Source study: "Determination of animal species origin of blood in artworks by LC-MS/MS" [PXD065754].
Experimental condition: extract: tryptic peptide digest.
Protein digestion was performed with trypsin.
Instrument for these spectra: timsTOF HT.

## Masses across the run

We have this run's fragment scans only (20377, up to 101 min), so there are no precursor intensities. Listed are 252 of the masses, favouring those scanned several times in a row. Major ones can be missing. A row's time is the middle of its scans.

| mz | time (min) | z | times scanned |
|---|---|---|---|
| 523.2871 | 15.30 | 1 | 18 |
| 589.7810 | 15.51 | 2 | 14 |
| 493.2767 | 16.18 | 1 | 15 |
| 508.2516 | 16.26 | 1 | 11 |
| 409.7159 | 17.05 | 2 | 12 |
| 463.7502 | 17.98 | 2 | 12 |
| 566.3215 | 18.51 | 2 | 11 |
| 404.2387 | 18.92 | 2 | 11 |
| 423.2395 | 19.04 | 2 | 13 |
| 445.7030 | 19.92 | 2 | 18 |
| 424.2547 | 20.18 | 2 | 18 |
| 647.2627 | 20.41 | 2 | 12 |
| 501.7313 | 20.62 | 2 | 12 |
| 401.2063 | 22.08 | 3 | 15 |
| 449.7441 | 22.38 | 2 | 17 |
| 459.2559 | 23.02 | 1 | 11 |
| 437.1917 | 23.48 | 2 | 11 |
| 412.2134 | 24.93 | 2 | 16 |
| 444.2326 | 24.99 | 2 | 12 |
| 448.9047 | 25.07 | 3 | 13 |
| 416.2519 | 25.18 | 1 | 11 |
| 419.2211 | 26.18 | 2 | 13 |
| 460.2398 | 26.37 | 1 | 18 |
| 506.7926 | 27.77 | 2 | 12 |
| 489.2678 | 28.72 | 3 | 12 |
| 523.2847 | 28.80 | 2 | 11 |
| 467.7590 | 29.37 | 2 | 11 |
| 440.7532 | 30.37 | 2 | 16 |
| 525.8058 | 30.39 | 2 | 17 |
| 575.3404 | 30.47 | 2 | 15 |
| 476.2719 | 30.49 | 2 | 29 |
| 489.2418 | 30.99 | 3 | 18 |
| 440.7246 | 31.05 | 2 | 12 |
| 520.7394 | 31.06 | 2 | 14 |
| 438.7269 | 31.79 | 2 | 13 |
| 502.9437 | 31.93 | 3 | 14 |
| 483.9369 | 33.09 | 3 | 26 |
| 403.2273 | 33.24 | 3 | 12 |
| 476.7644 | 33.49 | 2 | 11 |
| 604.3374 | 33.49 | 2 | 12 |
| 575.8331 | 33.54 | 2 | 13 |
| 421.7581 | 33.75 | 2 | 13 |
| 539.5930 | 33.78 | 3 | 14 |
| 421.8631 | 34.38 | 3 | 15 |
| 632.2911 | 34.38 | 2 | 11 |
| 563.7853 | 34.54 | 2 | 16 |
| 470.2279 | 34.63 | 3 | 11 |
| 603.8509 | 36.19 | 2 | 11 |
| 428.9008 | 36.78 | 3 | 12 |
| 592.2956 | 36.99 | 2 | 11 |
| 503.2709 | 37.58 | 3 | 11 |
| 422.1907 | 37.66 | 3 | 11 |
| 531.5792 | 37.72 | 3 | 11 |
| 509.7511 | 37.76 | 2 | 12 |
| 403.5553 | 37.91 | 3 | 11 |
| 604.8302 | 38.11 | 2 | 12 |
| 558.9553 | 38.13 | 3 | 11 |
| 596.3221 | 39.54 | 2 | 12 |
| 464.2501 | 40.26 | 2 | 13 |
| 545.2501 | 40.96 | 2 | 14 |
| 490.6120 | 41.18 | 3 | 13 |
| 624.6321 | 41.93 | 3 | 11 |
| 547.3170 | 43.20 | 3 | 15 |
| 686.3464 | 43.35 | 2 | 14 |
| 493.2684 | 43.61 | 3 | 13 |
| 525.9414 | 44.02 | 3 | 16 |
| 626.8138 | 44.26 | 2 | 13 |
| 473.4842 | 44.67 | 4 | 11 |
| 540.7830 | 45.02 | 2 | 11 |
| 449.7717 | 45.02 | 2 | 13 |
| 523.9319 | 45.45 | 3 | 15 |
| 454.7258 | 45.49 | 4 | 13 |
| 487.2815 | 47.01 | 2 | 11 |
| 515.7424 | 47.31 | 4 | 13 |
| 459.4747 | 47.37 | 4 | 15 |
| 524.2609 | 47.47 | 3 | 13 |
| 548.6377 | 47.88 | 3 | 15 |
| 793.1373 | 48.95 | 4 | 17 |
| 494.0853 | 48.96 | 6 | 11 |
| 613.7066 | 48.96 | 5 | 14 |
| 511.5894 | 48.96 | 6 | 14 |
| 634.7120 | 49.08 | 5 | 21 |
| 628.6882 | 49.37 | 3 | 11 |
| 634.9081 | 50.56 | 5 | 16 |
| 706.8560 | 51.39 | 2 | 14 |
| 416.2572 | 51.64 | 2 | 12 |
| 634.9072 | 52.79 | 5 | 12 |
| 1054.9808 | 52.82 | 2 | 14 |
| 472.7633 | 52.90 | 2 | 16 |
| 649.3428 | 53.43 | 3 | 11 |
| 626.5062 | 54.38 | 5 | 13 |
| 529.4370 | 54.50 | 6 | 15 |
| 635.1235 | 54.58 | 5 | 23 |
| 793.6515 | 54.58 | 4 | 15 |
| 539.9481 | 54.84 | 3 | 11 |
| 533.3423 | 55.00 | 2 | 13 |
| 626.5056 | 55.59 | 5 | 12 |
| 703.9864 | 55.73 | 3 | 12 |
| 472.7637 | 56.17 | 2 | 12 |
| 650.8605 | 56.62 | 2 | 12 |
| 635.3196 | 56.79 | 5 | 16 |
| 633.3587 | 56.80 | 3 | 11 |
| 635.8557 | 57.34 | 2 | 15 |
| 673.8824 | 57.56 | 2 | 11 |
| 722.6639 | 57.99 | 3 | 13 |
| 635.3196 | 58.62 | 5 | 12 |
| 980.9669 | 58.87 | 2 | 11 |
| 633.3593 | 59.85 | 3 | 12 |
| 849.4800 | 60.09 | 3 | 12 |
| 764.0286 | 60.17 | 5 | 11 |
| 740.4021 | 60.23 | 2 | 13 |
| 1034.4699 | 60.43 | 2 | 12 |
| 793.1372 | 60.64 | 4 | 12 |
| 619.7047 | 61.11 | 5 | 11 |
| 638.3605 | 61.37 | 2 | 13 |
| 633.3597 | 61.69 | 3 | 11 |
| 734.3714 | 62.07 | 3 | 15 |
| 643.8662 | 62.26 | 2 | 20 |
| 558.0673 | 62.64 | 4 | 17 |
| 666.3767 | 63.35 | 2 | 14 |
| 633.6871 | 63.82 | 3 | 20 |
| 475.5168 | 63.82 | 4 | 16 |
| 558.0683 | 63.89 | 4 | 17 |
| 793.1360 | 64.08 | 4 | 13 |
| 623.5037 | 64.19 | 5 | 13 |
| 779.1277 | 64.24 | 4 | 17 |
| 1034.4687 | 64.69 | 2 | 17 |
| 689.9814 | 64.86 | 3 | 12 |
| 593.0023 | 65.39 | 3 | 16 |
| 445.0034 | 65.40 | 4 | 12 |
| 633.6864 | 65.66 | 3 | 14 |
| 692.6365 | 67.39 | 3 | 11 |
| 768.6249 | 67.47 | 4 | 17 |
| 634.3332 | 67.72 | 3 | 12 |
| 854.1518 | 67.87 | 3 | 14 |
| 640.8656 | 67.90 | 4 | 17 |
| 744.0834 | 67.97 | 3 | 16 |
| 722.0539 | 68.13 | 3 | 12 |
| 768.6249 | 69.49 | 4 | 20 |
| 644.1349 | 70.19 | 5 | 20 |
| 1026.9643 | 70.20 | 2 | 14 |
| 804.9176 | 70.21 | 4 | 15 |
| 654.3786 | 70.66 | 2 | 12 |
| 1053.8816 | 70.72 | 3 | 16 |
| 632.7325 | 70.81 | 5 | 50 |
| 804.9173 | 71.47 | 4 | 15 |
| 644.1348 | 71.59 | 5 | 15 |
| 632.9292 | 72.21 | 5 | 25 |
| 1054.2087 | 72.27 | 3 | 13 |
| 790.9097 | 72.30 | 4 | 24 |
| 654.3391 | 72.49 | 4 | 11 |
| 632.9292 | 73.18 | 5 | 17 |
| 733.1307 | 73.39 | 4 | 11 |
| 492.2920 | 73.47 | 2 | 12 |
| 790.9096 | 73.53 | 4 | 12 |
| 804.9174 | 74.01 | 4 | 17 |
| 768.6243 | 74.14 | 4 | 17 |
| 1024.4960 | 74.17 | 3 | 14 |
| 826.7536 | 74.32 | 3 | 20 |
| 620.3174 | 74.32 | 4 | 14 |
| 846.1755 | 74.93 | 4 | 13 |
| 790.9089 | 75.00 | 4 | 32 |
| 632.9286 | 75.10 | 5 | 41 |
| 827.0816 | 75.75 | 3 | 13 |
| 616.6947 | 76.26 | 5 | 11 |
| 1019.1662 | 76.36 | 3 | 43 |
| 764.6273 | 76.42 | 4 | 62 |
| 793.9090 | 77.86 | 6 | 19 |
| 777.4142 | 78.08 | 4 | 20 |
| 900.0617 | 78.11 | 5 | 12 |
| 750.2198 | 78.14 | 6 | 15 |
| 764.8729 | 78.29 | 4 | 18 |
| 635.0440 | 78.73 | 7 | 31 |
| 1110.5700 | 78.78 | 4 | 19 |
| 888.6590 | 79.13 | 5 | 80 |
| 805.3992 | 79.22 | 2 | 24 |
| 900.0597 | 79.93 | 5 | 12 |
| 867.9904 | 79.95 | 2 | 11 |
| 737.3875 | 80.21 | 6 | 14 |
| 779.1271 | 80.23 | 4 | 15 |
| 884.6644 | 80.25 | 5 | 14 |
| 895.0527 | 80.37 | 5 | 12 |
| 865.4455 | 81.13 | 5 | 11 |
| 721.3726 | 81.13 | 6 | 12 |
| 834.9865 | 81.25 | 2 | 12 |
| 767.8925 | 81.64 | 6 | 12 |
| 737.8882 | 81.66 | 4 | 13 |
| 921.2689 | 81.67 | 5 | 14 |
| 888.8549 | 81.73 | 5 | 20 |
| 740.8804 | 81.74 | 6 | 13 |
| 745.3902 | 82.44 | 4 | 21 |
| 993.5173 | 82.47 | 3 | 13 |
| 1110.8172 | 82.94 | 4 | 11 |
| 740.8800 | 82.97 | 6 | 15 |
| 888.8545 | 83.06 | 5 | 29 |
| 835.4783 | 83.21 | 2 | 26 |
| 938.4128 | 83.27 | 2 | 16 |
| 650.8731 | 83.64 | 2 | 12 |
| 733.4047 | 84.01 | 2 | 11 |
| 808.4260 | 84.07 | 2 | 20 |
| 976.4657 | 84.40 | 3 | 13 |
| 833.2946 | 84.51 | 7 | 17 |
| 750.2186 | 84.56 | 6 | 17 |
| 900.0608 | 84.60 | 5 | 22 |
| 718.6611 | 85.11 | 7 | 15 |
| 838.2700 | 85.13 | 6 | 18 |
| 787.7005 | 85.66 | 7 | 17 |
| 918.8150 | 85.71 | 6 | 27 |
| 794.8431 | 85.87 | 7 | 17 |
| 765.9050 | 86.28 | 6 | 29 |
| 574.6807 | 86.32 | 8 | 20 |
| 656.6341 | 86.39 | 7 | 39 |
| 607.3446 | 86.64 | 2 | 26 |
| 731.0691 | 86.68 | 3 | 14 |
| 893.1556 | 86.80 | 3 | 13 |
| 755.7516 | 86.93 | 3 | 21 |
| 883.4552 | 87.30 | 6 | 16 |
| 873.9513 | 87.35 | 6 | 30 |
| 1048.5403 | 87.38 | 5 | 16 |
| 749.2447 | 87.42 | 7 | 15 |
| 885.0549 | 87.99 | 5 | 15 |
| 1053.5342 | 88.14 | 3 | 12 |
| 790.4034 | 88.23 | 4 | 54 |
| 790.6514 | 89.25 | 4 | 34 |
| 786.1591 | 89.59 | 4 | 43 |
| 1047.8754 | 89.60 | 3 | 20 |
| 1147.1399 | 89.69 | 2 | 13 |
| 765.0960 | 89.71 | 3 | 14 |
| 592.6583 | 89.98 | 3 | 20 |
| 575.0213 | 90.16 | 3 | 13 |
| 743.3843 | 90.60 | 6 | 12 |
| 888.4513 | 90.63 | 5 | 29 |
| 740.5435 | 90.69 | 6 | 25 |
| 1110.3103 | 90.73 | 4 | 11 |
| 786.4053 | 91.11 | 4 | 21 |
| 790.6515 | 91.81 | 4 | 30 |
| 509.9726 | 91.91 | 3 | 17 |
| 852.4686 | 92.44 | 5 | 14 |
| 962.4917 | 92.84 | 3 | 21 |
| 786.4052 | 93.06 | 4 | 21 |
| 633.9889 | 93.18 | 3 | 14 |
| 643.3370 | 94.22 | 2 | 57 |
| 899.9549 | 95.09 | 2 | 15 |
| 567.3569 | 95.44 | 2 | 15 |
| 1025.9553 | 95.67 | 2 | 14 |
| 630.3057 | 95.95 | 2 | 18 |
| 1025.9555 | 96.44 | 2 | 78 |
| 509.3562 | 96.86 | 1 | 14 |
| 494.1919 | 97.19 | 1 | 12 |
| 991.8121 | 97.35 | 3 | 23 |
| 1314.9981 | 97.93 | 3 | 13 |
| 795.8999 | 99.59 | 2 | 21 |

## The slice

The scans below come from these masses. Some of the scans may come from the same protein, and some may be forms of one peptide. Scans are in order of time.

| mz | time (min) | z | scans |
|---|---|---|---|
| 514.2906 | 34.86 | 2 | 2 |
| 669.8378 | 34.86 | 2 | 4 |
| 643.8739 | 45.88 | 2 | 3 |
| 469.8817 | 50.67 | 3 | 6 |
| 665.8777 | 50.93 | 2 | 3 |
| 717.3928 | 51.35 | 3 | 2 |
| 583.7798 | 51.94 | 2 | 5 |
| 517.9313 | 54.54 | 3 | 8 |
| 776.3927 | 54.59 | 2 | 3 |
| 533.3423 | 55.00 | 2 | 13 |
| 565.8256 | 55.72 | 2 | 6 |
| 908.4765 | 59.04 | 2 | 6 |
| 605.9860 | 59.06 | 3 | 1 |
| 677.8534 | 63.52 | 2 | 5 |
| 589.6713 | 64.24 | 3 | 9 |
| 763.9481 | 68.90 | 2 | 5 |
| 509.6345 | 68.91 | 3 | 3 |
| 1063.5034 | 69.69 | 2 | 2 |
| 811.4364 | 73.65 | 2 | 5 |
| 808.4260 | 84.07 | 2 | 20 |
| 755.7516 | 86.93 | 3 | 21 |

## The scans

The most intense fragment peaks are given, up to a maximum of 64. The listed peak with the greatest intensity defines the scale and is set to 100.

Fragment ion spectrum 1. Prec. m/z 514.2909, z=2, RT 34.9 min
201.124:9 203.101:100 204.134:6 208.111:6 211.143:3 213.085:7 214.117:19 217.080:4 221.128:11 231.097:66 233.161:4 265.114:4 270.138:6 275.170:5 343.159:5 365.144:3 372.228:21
Assigned peaks: y2-NH3 201.124, a2 203.101, LP internal 211.143, b2-H2O 213.085, VN internal 214.117, b2 231.097, y3 275.170, EVN internal 343.159, y4 372.228
Proposed peptide: TEVNVLPGAK
Match probability: 0.90
Alternative assignments: nothing close
Source protein: Inter-alpha-trypsin inhibitor heavy chain 2 (ITIH2, A0ABI7Y5K4)

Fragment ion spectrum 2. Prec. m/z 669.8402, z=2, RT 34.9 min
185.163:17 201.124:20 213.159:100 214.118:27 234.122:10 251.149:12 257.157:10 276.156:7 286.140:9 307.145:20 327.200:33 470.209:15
Assigned peaks: a2 185.163, b2 213.159, VN internal 214.118, GEV internal 286.140, y2 307.145, b3 327.200, y3 470.209
Proposed peptide: LVNASGEVVYC(+57.02)K
Match probability: 0.90
Alternative assignments: nothing close
Source protein: Catalase (CAT, A0ABI7Z787)

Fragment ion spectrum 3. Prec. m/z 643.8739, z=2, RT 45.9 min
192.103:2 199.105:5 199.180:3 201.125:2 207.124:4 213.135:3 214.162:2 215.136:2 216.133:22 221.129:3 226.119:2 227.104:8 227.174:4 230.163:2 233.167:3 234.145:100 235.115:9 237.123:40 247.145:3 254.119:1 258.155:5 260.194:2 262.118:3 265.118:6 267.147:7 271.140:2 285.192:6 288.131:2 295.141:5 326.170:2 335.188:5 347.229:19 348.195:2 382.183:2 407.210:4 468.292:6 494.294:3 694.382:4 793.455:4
Assigned peaks: LS internal 201.125, y2-H2O 216.133, PE internal 227.104, a2 230.163, y2 234.145, VF internal 247.145, b2 258.155, PEV internal 326.170, y3 347.229, b4 468.292, y4 494.294, b6 694.382, b7 793.455
Proposed peptide: RTPLPEVFLSK
Match probability: 0.99
Alternative assignments: nothing close
Source protein: Vitamin D-binding protein (GC, A0ABI7XRM3)

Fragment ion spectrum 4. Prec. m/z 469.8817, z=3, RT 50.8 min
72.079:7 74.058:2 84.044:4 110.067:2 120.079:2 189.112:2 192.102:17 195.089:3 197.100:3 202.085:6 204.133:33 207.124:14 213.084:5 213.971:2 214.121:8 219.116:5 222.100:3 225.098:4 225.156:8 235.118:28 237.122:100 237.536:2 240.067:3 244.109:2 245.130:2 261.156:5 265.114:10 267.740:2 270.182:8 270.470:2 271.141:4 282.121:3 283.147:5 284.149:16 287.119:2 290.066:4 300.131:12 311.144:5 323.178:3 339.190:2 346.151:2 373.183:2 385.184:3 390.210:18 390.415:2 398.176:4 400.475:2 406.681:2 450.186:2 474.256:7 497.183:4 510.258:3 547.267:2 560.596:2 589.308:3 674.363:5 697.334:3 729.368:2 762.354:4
Assigned peaks: nothing assigned
Proposed peptide: unassigned

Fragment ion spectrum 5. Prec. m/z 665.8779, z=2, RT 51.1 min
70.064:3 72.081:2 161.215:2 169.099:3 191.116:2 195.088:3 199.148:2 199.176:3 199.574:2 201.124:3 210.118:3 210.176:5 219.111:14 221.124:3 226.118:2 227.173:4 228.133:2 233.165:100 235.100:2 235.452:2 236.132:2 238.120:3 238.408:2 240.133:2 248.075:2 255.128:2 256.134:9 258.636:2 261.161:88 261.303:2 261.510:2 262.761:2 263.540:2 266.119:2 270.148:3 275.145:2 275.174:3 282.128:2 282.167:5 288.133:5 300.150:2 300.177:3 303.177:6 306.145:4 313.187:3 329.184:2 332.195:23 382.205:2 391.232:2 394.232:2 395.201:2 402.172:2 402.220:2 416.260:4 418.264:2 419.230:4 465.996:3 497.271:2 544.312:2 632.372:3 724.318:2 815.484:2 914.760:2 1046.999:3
Assigned peaks: P immonium 70.064, PA internal 169.099, FA-CO internal 191.116, IS internal 201.124, FA internal 219.111, a2 233.165, b2 261.161, FAS-H2O internal 288.133, y2 303.177, FAS internal 306.145, ISQ internal 329.184, b3 332.195, a4 391.232, y3 416.260, b4 419.230, PAISQ internal 497.271, y4 544.312, y7 815.484
Proposed peptide: LFASPAISQLQR
Match probability: 0.98
Alternative assignments: nothing close
Source protein: Alpha-2-macroglobulin (A2M, A0ABI7YCN6)

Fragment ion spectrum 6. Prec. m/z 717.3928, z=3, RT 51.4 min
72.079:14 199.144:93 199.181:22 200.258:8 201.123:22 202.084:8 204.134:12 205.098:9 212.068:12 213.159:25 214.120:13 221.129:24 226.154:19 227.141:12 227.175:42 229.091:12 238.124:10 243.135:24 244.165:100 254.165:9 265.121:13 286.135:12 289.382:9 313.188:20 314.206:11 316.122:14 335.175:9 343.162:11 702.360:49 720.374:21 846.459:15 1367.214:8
Assigned peaks: V immonium 72.079, b2 199.144, y2-H2O 226.154, y2-NH3 227.141, y2 244.165, b3 313.188, NNS internal 316.122, DVQ internal 343.162, y7 846.459
Proposed peptide: VVNNSPRPQNVVFDVQIPK
Match probability: 0.60
Alternative assignments: something else, 0.40
Source protein: Inter-alpha-trypsin inhibitor heavy chain 2 (ITIH2, A0ABI7Y5K4), if the peptide is right

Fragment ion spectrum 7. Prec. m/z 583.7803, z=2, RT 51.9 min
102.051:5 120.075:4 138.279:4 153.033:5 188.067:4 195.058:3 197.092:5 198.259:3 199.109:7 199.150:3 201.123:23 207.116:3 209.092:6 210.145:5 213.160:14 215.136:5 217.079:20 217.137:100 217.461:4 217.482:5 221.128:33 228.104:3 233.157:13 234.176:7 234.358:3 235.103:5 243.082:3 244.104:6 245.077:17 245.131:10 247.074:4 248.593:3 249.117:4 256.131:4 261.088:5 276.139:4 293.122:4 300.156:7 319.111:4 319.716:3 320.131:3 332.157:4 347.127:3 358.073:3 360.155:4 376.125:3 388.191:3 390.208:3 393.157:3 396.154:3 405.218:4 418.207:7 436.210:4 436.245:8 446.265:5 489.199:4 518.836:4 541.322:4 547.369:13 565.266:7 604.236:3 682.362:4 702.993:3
Assigned peaks: a2 217.137, b2 245.131, b3 360.155, y3 418.207, b4 489.199, y4 565.266
Proposed peptide: IMDELFQDR
Match probability: 0.45
Alternative assignments: something else, 0.55
Source protein: Clusterin (CLU, A0ABI7ZKA1), if the peptide is right

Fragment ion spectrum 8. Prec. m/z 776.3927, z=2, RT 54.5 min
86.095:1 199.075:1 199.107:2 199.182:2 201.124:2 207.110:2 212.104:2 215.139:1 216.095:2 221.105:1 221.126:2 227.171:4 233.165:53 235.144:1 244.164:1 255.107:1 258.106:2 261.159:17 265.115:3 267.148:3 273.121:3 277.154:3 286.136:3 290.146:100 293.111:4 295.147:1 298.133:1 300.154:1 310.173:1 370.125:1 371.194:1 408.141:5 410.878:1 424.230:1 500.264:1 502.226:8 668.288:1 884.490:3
Assigned peaks: L/I immonium 86.095, a2 233.165, b2 261.159, y2-NH3 273.121, IY internal 277.154, y2 290.146, YE internal 293.111, YED internal 408.141, b3 424.230, y8++ 500.264, y4 502.226, b5 668.288, y7 884.490
Proposed peptide: FIYEDLIRPDDR
Match probability: 0.99
Alternative assignments: nothing close
Source protein: Anion exchange protein (SLC4A1, A0ABI7ZBZ1)

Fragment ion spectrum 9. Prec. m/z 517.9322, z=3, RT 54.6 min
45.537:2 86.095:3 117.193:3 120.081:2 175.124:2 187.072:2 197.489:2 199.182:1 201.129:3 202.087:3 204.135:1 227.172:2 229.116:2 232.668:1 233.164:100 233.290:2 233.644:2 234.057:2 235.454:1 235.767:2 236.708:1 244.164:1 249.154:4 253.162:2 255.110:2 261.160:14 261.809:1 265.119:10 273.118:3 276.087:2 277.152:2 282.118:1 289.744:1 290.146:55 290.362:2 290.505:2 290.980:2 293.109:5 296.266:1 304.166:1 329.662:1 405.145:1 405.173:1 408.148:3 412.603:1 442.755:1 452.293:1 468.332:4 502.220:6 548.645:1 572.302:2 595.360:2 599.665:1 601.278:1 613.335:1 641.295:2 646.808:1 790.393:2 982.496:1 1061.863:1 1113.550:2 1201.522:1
Same neutral mass as scan 8, at another charge and at about the same time. The peaks in common include that scan's b2, y2 and y4.
Assigned peaks: L/I immonium 86.095, F immonium 120.081, a2 233.164, b2 261.160, y2-NH3 273.118, IY internal 277.152, y2 290.146, y5++ 329.662, y3 405.173, y7++ 442.755, y4 502.220, y5-NH3 641.295, y8-NH3 982.496
Proposed peptide: FIYEDLIRPDDR
Match probability: 0.99
Alternative assignments: nothing close
Source protein: Anion exchange protein (SLC4A1, A0ABI7ZBZ1)

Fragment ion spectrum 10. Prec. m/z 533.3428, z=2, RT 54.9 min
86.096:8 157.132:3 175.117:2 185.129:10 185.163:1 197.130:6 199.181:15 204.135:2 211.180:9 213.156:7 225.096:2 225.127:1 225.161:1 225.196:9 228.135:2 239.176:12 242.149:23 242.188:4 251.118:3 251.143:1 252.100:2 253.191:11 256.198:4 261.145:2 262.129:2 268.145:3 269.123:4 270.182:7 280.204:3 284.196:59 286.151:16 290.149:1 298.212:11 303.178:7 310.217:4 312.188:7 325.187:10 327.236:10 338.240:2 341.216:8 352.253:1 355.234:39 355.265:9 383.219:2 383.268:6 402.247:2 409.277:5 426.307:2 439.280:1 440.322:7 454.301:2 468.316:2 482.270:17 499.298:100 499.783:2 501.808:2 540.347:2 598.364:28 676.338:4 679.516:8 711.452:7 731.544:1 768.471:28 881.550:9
Assigned peaks: L/I immonium 86.096, a2 157.132, y1 175.117, b2 185.129, VQ internal 228.135, GLV internal 270.182, b3-H2O 280.204, LLG internal 284.196, y2-NH3 286.151, b3 298.212, y2 303.178, PVQ internal 325.187, a4 327.236, b4 355.234, y3 402.247, a5 440.322, b5 468.316, y4-NH3 482.270, y4 499.298, y5 598.364, y6 711.452, y7 768.471, y8 881.550
Proposed peptide: ALLGLVPVQR
Match probability: 0.99
Alternative assignments: nothing close
Source protein: Anion exchange protein (SLC4A1, A0ABI7ZBZ1)

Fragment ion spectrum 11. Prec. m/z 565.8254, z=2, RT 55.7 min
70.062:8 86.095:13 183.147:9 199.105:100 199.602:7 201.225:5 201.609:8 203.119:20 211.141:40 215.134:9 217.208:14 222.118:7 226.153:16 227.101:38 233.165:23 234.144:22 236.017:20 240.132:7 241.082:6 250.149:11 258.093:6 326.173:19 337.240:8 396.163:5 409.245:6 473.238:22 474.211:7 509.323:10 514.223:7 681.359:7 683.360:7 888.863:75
Assigned peaks: L/I immonium 86.095, b2 199.105, y2 234.144, PEV internal 326.173, b4 409.245, PEVF internal 473.238
Proposed peptide: TPLPEVFLSK
Match probability: 0.40
Alternative assignments: something else, 0.60
Source protein: Vitamin D-binding protein (GC, A0ABI7XRM3), if the peptide is right

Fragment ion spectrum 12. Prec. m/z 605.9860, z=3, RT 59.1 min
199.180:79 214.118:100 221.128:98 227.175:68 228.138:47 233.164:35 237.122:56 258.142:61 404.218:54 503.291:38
Assigned peaks: b2 214.118, y2-H2O 258.142, y3 404.218, y4 503.291
Proposed peptide: VNVQLDESPAFLVQEK
Match probability: 0.60
Alternative assignments: something else, 0.40
Source protein: Alpha-2-macroglobulin (A2M, A0ABI7YCN6), if the peptide is right

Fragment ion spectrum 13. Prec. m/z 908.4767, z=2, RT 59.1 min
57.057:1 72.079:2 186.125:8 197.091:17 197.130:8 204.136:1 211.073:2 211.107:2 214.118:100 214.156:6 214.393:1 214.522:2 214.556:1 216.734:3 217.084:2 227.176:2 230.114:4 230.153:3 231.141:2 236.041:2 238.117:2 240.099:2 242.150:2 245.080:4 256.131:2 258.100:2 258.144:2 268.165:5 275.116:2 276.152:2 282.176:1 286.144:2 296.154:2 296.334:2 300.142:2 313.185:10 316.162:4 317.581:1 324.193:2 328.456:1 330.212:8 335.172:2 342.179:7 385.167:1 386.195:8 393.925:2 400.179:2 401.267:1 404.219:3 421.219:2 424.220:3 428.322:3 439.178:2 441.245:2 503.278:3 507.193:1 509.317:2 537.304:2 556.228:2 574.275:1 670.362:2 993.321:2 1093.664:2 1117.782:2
Assigned peaks: V immonium 72.079, a2 186.125, b2-NH3 197.091, b2 214.118, QL-CO internal 214.156, QL internal 242.150, y2-H2O 258.144, y2 276.152, b3 313.185, PAF internal 316.162, ESPA internal 385.167, y3 404.219, b4-NH3 424.220, b4 441.245, y4 503.278, b5-NH3 537.304
Proposed peptide: VNVQLDESPAFLVQEK
Match probability: 0.90
Alternative assignments: nothing close
Source protein: Alpha-2-macroglobulin (A2M, A0ABI7YCN6)

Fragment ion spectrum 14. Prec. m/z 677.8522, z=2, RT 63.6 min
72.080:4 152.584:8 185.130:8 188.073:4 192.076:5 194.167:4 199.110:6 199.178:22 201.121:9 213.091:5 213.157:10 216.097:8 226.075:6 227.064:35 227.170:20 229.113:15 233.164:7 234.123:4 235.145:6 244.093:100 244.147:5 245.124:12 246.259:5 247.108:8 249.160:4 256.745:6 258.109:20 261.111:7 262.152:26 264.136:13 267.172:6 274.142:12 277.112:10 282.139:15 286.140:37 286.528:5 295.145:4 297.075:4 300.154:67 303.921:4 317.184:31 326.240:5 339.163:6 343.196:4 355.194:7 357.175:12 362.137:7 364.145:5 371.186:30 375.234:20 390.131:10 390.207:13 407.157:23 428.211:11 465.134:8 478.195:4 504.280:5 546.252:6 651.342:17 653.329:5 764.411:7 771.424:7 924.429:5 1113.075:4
Assigned peaks: b2 185.130, y2-NH3 245.124, y2 262.152, b3 300.154, IDQ internal 357.175, y3 375.234, DQY internal 407.157, b4 428.211, y4 504.280, y5 651.342
Proposed peptide: AIDQYIFELSR
Match probability: 0.99
Alternative assignments: nothing close
Source protein: Vitamin D-binding protein (GC, A0ABI7XRM3)

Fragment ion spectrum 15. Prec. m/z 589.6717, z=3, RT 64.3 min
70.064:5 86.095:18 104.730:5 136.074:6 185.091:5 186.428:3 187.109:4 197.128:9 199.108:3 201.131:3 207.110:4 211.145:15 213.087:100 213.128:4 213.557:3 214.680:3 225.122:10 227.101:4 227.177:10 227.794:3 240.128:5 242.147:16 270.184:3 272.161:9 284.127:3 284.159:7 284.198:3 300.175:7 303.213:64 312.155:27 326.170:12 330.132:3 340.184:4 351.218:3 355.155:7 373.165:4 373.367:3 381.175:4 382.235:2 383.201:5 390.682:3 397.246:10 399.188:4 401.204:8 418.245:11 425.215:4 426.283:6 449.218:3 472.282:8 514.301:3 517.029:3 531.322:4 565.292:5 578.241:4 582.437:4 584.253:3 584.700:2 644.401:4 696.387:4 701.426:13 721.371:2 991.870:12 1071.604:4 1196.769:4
Assigned peaks: P immonium 70.064, L/I immonium 86.095, b2 211.145, SAL internal 272.161, GLI internal 284.198, y2 303.213, PDV internal 312.155, b3 326.170, y6++ 351.218, PDVS internal 399.188, SALE internal 401.204, y3 418.245, y4-NH3 514.301, y4 531.322, b6-H2O 565.292, y5 644.401, b7 696.387, y6 701.426, y9 1071.604
Proposed peptide: LPDVSALELQGLIDKR
Match probability: 0.99
Alternative assignments: nothing close
Source protein: Vitamin D-binding protein (GC, A0ABI7XRM3)

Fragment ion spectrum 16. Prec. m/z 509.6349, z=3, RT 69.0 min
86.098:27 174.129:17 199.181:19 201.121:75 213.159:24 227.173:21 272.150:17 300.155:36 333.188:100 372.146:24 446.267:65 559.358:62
Assigned peaks: L/I immonium 86.098, II-CO internal 199.181, b2 201.121, IV internal 213.159, II internal 227.173, DAI internal 300.155, y3 333.188, y4 446.267, y5 559.358
Proposed peptide: TVAGQDAIIVLLGTR
Match probability: 0.90
Alternative assignments: nothing close
Source protein: NAD(P)-binding domain-containing protein (BLVRB, A0ABI8AMX9)

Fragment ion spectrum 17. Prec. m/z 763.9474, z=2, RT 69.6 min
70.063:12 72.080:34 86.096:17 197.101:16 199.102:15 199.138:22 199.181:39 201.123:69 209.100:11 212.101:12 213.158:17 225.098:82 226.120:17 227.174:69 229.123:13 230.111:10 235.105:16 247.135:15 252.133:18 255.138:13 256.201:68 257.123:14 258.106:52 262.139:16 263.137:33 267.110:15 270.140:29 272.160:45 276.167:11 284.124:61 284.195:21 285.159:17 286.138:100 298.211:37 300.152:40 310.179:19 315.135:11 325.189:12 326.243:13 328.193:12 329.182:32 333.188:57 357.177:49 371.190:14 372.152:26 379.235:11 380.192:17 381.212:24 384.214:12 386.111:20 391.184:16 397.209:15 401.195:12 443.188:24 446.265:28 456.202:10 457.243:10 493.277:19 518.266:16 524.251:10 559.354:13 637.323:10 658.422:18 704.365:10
The same neutral mass as scan 16, at another charge. Recurring here: scan 16's b2, y3, y4 and y5.
Assigned peaks: V immonium 72.080, L/I immonium 86.096, b2 201.123, AGQ internal 257.123, b3 272.160, y2 276.167, LLG internal 284.195, AII internal 298.211, DAI internal 300.152, IIV internal 326.243, b4 329.182, y3 333.188, AGQD internal 372.152, y4 446.265, b5 457.243, y5 559.354, y6 658.422
Proposed peptide: TVAGQDAIIVLLGTR
Match probability: 0.99
Alternative assignments: nothing close
Source protein: NAD(P)-binding domain-containing protein (BLVRB, A0ABI8AMX9)

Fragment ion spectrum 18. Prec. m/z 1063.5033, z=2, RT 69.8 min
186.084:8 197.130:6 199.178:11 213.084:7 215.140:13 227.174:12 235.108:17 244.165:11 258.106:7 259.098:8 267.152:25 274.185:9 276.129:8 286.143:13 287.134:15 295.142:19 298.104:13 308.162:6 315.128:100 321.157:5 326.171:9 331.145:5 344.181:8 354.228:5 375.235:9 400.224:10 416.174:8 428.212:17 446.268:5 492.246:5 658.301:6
Assigned peaks: b2 186.084, LT internal 215.140, QE internal 258.106, y2 274.185, a3 287.134, b3-NH3 298.104, b3 315.128, ELT-H2O internal 326.171, ELT internal 344.181, y3 375.235, b4 428.212, b6 658.301
Proposed peptide: GQELTEMAQVSEAFTETVR
Match probability: 0.90
Alternative assignments: nothing close
Source protein: Alpha-2-macroglobulin (A2M, A0ABI7YCN6)

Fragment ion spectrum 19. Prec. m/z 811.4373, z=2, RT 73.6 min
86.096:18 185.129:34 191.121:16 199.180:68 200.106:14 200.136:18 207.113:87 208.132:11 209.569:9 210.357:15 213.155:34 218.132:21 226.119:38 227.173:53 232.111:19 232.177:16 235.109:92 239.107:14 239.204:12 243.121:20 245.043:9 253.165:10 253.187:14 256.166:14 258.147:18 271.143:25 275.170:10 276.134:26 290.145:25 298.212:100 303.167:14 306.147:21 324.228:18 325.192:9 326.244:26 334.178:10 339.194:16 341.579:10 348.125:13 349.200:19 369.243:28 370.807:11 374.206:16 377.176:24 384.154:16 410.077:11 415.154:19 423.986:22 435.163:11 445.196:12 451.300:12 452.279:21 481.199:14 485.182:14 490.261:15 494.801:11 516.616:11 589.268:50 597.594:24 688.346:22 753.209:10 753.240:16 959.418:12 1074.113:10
Assigned peaks: L/I immonium 86.096, b2 185.129, y2 290.145, b3 298.212, y5 589.268
Proposed peptide: ALLAYAFALVGNQDR
Match probability: 0.90
Alternative assignments: nothing close
Source protein: Alpha-2-macroglobulin (A2M, A0ABI7YCN6)

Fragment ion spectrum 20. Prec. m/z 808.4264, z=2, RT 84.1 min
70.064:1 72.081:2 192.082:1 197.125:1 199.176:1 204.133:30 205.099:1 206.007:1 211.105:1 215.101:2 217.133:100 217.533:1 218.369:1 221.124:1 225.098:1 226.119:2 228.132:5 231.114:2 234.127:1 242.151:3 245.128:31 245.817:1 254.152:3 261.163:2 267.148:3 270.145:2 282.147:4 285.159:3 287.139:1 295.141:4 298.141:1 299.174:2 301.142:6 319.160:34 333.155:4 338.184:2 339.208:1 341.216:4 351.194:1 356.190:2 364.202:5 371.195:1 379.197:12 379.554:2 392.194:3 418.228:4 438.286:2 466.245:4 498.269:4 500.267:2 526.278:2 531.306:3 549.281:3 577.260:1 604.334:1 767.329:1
Assigned peaks: P immonium 70.064, V immonium 72.081, y2 204.133, a3 254.152, b3 282.147, y3 319.160, FGQ internal 333.155, VQL internal 341.216, QVQ internal 356.190, b4 379.197, PFF internal 392.194, y4 418.228, y5 531.306
Proposed peptide: (-17.03)-QGIPFFGQVQLVDGK
Match probability: 0.90
Alternative assignments: nothing close
Source protein: Alpha-2-macroglobulin (A2M, A0ABI7YCN6)

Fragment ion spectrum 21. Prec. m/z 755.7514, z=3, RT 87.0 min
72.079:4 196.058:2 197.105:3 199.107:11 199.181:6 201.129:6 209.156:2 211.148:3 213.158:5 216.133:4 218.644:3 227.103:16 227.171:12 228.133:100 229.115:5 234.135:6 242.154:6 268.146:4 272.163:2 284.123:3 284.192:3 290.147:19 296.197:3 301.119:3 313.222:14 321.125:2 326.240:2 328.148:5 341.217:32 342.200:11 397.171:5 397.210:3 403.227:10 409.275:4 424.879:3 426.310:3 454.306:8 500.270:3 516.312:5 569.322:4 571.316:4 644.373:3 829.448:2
Assigned peaks: V immonium 72.079, PE-CO internal 199.107, VL internal 213.158, PE internal 227.103, b3 228.133, y2 290.147, a4 313.222, VLL internal 326.240, PET internal 328.148, b4 341.217, LLD internal 342.200, y3 403.227, b5 454.306, y4 516.312, b6 569.322, y5 644.373, y7 829.448
Proposed peptide: GAVLLDLPETSLAGVANQLLDR
Match probability: 0.90
Alternative assignments: nothing close
Source protein: Anion exchange protein (SLC4A1, A0ABI7ZBZ1)

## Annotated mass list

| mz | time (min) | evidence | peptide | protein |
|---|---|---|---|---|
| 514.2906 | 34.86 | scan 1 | TEVNVLPGAK | ITIH2 |
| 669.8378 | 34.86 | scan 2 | LVNASGEVVYC(+57.02)K | CAT |
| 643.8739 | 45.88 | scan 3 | RTPLPEVFLSK | Vitamin D-binding protein (A0ABI7XRM3) |
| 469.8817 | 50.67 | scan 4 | unknown | - |
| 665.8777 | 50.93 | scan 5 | LFASPAISQLQR | A2M |
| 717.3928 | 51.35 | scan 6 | VVNNSPRPQNVVFDVQIPK (uncertain) | ITIH2, if the peptide is right |
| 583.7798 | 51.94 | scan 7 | IMDELFQDR (only a guess) | CLU, if the peptide is right |
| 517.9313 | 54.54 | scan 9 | FIYEDLIRPDDR | SLC4A1 |
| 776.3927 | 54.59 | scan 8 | FIYEDLIRPDDR | SLC4A1 |
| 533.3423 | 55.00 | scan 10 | ALLGLVPVQR | SLC4A1 |
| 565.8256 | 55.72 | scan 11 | TPLPEVFLSK (only a guess) | Vitamin D-binding protein (A0ABI7XRM3), if the peptide is right |
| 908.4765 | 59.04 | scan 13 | VNVQLDESPAFLVQEK | A2M |
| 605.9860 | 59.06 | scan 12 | VNVQLDESPAFLVQEK (uncertain) | A2M, if the peptide is right |
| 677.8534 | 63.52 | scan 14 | AIDQYIFELSR | Vitamin D-binding protein (A0ABI7XRM3) |
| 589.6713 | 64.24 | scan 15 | LPDVSALELQGLIDKR | Vitamin D-binding protein (A0ABI7XRM3) |
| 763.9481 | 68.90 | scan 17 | TVAGQDAIIVLLGTR | BLVRB |
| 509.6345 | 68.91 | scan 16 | TVAGQDAIIVLLGTR | BLVRB |
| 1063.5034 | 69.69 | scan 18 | GQELTEMAQVSEAFTETVR | A2M |
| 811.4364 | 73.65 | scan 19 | ALLAYAFALVGNQDR | A2M |
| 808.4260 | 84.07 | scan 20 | (-17.03)-QGIPFFGQVQLVDGK | A2M |
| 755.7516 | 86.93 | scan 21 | GAVLLDLPETSLAGVANQLLDR | SLC4A1 |

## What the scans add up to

- Scans 3, 14 and 15: 3 peptides of Vitamin D-binding protein (GC, A0ABI7XRM3). These scans cover residues 342-363 and 430-445 of its 474 residues. Scan 11 may belong here too.
- Scans 5, 13, 18, 19 and 20: 5 peptides of Alpha-2-macroglobulin (A2M, A0ABI7YCN6). These scans cover residues 350-364, 694-724, 816-831 and 1138-1152 of its 1464 residues. Scan 12 may belong here too.
- Scans 8, 9, 10 and 21: 3 peptides of Anion exchange protein (SLC4A1, A0ABI7ZBZ1). These scans cover residues 153-186 and 375-384 of its 960 residues.